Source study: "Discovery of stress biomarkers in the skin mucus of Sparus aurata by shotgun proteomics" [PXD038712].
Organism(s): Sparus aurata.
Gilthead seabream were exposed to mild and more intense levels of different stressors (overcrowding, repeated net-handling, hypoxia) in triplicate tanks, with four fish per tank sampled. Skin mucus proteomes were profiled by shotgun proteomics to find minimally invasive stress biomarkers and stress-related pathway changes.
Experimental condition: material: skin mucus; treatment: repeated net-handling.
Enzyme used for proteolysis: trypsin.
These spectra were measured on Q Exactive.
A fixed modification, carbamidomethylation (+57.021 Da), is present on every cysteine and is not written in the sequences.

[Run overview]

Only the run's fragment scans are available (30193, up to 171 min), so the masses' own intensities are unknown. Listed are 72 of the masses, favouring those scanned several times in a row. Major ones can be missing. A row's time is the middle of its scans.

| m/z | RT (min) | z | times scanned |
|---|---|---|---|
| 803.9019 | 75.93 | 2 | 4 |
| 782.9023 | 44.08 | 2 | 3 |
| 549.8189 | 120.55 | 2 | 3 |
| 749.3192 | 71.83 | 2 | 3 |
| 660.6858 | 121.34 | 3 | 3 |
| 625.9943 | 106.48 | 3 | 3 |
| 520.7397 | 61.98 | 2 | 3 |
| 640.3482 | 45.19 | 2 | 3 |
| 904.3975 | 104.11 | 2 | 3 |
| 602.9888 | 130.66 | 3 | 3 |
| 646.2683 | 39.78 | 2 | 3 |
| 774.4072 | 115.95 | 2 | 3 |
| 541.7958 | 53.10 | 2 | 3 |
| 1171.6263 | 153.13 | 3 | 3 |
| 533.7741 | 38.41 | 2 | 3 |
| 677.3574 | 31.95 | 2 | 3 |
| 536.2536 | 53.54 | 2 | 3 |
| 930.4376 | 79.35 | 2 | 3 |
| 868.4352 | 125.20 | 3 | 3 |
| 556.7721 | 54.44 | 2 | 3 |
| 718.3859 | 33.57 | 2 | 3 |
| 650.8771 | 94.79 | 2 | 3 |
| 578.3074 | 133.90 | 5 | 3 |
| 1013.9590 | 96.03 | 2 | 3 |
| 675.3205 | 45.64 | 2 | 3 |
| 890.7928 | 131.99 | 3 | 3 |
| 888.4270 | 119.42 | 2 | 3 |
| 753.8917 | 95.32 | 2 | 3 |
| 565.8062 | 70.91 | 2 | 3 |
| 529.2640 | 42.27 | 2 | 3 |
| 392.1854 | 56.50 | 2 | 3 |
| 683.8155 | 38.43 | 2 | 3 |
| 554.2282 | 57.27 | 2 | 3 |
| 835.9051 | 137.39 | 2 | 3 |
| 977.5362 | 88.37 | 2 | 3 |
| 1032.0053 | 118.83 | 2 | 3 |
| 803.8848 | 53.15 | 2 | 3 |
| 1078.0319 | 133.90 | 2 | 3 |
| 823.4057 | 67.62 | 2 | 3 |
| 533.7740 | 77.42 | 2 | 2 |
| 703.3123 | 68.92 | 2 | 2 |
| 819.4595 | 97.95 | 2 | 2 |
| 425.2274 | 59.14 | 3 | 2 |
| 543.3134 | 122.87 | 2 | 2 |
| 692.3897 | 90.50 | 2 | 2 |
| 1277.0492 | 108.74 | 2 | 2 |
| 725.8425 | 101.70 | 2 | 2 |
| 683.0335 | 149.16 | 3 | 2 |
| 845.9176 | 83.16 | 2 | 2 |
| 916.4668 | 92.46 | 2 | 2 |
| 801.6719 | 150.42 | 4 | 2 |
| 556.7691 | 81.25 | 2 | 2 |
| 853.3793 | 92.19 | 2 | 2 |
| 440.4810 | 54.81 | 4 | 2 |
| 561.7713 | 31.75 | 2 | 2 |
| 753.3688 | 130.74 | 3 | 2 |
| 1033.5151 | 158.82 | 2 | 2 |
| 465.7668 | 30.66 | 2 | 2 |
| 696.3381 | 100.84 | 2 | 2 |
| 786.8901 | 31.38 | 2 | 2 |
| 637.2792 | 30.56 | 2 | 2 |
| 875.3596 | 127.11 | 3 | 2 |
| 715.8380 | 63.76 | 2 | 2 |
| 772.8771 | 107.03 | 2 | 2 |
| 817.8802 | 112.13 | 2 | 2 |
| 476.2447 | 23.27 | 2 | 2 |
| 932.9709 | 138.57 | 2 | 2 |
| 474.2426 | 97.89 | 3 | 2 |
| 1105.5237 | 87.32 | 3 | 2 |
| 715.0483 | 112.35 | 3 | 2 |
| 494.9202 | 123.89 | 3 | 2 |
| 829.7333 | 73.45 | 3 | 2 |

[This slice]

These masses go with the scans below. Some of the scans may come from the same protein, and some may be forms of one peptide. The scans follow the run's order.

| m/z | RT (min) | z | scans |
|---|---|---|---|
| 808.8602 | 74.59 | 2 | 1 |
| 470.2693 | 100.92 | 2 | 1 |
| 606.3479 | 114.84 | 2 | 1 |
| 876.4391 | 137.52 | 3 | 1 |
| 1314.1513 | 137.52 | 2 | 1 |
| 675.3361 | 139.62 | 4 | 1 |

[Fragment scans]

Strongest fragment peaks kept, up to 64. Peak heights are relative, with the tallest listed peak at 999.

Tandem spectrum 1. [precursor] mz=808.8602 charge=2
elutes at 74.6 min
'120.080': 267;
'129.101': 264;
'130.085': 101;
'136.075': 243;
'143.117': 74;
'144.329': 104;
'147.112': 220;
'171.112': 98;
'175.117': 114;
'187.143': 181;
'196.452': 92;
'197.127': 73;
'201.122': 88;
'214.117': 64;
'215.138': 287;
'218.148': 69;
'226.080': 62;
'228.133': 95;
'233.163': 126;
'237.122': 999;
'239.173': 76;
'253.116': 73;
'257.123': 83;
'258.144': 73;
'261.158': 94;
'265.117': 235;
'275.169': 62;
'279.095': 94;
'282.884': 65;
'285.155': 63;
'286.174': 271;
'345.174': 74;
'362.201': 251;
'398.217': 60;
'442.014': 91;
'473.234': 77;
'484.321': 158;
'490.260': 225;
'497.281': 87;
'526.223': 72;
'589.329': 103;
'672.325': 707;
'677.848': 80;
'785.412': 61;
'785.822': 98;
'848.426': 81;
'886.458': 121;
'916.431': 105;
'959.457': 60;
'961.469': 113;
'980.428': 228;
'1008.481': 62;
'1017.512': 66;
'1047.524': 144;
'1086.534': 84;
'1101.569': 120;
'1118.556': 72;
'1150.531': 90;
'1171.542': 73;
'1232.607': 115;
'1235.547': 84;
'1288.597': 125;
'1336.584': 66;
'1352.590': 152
Possible identities:
1. TYSDGLDEM(+15.99)VQSQK: 99%
Annotation:
y1: 147.112
y2: 275.169
y3: 362.201
y4: 490.260
y5: 589.329
y8: 980.428
y10: 1150.531
y12: 1352.590
b2: 265.117
y1-H2O: 129.101
y1-NH3: 130.085
y2-NH3: 258.144
y3-NH3: 345.174
y4-NH3: 473.234
y8-CH4SO: 916.431
y10-CH4SO: 1086.534
y12-CH4SO: 1288.597
a2: 237.122
Imm-Y: 136.075

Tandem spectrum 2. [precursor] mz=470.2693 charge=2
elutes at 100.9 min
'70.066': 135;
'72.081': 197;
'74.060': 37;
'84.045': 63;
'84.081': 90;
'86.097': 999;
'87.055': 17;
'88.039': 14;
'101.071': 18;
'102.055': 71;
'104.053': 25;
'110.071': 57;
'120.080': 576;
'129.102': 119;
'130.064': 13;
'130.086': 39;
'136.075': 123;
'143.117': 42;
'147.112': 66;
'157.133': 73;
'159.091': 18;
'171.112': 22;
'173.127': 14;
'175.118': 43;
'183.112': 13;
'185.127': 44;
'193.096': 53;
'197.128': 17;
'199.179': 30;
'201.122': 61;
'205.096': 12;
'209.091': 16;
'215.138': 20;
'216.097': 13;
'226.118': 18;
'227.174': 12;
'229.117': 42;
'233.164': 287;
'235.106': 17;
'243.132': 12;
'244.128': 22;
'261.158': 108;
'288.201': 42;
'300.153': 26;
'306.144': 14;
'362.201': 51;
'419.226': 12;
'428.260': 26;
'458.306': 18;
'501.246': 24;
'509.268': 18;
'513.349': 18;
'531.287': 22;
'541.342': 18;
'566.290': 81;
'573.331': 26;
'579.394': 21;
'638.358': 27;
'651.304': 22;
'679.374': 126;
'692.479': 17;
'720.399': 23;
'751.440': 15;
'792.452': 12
Possible identities:
1. FLLGFTNK: 99%
Annotation:
y1: 147.112
y3: 362.201
y4: 509.268
y5: 566.290
y7: 792.452
b2: 261.158
b6: 679.374
y1-H2O: 129.102
y1-NH3: 130.086
y2-NH3: 244.128
a2: 233.164
internal LG-CO: 143.117
internal LG: 171.112
internal LL-CO: 199.179
internal GF: 205.096
internal TN: 216.097
internal LL: 227.174
internal GFT: 306.144
internal LGFT: 419.226
Imm-T: 74.060
Imm-K-NH3: 84.081
Imm-L/I: 86.097
Imm-N: 87.055
Imm-F: 120.080

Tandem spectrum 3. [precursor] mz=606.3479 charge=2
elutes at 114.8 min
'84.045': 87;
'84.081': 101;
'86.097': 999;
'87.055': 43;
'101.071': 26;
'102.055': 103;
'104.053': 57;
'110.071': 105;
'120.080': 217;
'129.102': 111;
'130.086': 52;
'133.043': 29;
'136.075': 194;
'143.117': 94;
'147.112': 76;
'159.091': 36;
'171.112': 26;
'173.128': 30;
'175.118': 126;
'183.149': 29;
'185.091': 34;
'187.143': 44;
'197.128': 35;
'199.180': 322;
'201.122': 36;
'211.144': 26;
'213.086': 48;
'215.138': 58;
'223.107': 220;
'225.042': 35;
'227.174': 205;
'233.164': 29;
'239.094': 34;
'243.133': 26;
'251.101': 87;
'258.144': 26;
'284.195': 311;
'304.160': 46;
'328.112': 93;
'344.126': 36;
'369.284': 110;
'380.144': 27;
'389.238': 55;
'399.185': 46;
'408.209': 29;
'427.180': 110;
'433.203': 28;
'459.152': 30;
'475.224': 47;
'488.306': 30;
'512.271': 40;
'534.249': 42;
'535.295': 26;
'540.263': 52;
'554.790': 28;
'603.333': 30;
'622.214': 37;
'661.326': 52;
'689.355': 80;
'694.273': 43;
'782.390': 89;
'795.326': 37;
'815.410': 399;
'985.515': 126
Possible identities:
1. LLGIPDDVIEK: 99%
Annotation:
y1: 147.112
y3: 389.238
y4: 488.306
y5: 603.333
y7: 815.410
y7^2: 408.209
y9: 985.515
b2: 227.174
b3: 284.195
y1-H2O: 129.102
y1-NH3: 130.086
y2-H2O: 258.144
a2: 199.180
internal LG-CO: 143.117
internal LG: 171.112
internal IP-CO: 183.149
internal PD-CO: 185.091
internal IP: 211.144
internal PD: 213.086
internal IE-CO: 215.138
internal IE: 243.133
internal PDD: 328.112
internal PDDV: 427.180
internal PDDVI: 540.263
Imm-E-H2O: 84.045
Imm-K-NH3: 84.081
Imm-L/I: 86.097
Imm-E: 102.055

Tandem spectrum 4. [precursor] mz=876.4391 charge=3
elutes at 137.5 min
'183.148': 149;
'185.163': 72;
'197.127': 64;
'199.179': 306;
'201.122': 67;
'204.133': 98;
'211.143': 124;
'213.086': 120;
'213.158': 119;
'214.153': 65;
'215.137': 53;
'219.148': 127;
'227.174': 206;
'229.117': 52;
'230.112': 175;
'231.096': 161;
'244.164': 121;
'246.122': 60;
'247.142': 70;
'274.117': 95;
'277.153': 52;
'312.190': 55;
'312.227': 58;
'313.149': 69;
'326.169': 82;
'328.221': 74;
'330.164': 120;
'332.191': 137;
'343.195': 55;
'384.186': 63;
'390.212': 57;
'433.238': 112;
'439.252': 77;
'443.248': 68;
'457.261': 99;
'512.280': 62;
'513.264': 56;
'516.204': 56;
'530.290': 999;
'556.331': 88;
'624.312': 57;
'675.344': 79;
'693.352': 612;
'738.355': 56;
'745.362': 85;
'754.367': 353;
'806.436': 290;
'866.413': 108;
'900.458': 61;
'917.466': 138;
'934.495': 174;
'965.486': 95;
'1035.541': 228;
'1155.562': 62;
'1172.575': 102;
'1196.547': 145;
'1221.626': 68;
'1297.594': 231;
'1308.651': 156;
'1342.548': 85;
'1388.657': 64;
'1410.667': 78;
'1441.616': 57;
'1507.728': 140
Possible identities:
1. LITEVTQDGNTFSWTQIYPTNAK: 99%
Annotation:
y3: 332.191
y4: 433.238
y5: 530.290
y6: 693.352
y7: 806.436
y8: 934.495
y9: 1035.541
y10: 1221.626
y11: 1308.651
b2: 227.174
b3: 328.221
b4: 457.261
b5: 556.331
b8: 900.458
b11: 1172.575
y2-NH3: 201.122
y5-H2O: 512.280
y5-NH3: 513.264
y6-H2O: 675.344
y8-NH3: 917.466
b4-H2O: 439.252
b13-H2O: 1388.657
a2: 199.179
internal IT-H2O: 197.127
internal TE-H2O: 213.086
internal IT: 215.137
internal EV: 229.117
internal TQ: 230.112
internal TE: 231.096
internal SW-CO: 246.122
internal SW: 274.117
internal IY: 277.153
internal PTN: 313.149
internal TEV: 330.164
internal TQI: 343.195
internal PTNA: 384.186
internal ITEV: 443.248

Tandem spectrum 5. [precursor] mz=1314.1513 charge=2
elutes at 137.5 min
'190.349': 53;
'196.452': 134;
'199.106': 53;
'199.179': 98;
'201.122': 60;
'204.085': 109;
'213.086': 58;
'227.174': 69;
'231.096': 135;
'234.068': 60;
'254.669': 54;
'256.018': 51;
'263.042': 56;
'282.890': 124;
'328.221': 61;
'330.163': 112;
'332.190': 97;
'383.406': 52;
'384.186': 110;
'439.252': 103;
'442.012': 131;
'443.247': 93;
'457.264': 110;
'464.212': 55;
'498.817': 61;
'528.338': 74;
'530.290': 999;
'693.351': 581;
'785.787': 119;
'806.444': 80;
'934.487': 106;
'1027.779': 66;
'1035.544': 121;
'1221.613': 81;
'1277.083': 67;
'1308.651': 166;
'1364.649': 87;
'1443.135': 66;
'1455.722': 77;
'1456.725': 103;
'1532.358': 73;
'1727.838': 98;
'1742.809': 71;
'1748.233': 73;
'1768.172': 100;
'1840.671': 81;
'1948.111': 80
The same neutral mass as scan 4, in a different charge state and at about the same time. Shared peaks include scan 4's y3, y5, y6, y7, y8, y9, y10 and y11.
Possible identities:
1. LITEVTQDGNTFSWTQIYPTNAK: 99%
Annotation:
y3: 332.190
y5: 530.290
y6: 693.351
y7: 806.444
y8: 934.487
y9: 1035.544
y10: 1221.613
y11: 1308.651
y12: 1455.722
y15: 1727.838
b2: 227.174
b3: 328.221
b4: 457.264
y2-NH3: 201.122
b4-H2O: 439.252
a2: 199.179
internal PT: 199.106
internal TE-H2O: 213.086
internal TE: 231.096
internal TEV: 330.163
internal PTNA: 384.186
internal ITEV: 443.247
y12 13C: 1456.725

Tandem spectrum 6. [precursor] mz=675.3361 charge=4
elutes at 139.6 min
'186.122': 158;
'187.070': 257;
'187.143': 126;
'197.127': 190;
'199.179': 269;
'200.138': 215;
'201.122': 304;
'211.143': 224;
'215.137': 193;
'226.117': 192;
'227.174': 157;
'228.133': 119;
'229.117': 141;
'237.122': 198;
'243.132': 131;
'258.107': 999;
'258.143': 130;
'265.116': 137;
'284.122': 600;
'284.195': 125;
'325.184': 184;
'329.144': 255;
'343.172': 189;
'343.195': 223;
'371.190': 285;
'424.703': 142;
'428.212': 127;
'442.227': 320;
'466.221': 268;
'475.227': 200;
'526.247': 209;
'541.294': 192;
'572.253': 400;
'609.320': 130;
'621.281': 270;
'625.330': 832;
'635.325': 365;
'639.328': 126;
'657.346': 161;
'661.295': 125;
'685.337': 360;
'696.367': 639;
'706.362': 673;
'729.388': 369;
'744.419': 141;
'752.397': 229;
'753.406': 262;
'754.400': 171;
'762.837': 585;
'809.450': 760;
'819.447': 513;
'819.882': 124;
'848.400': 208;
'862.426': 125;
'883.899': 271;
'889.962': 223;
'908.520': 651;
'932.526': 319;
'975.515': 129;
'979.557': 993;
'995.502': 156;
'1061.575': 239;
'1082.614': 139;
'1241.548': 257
Possible identities:
1. YRDHLYTYEPADIEILASNMRK: 99%
Annotation:
y5: 635.325
y6: 706.362
y7: 819.447
y8: 932.526
y9: 1061.575
y13^2: 729.388
b4: 572.253
b5: 685.337
b5^2: 343.172
b5^3: 229.117
b6: 848.400
b6^2: 424.703
b7^2: 475.227
b9: 1241.548
b9^2: 621.281
b12^2: 762.837
b14^2: 883.899
b7-H2O^2: 466.221
b10-NH3^2: 661.295
a5: 657.346
internal PAD: 284.122
internal PADIE: 526.247
internal PADIEI: 639.328

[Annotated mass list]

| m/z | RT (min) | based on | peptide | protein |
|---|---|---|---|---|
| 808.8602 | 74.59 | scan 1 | TYSDGLDEM(+15.99)VQSQK | agr1 |
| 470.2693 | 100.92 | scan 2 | FLLGFTNK | SSR1 |
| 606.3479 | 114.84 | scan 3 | LLGIPDDVIEK | FABP6 |
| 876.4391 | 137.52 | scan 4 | LITEVTQDGNTFSWTQIYPTNAK | FABP6 |
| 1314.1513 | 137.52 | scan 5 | LITEVTQDGNTFSWTQIYPTNAK | FABP6 |
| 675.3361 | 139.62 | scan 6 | YRDHLYTYEPADIEILASNMRK | agr1 |

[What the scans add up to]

- Scans 1 and 6: 2 peptides of Anterior gradient 1 (agr1, A0A671VTW1). These scans cover residues 46-59 and 135-156 of its 165 residues.
- Scans 3, 4 and 5: 2 peptides of Fatty acid-binding protein, liver-type (FABP6, A0A0E3EKN4). These scans cover residues 21-31 and 37-59 of its 127 residues.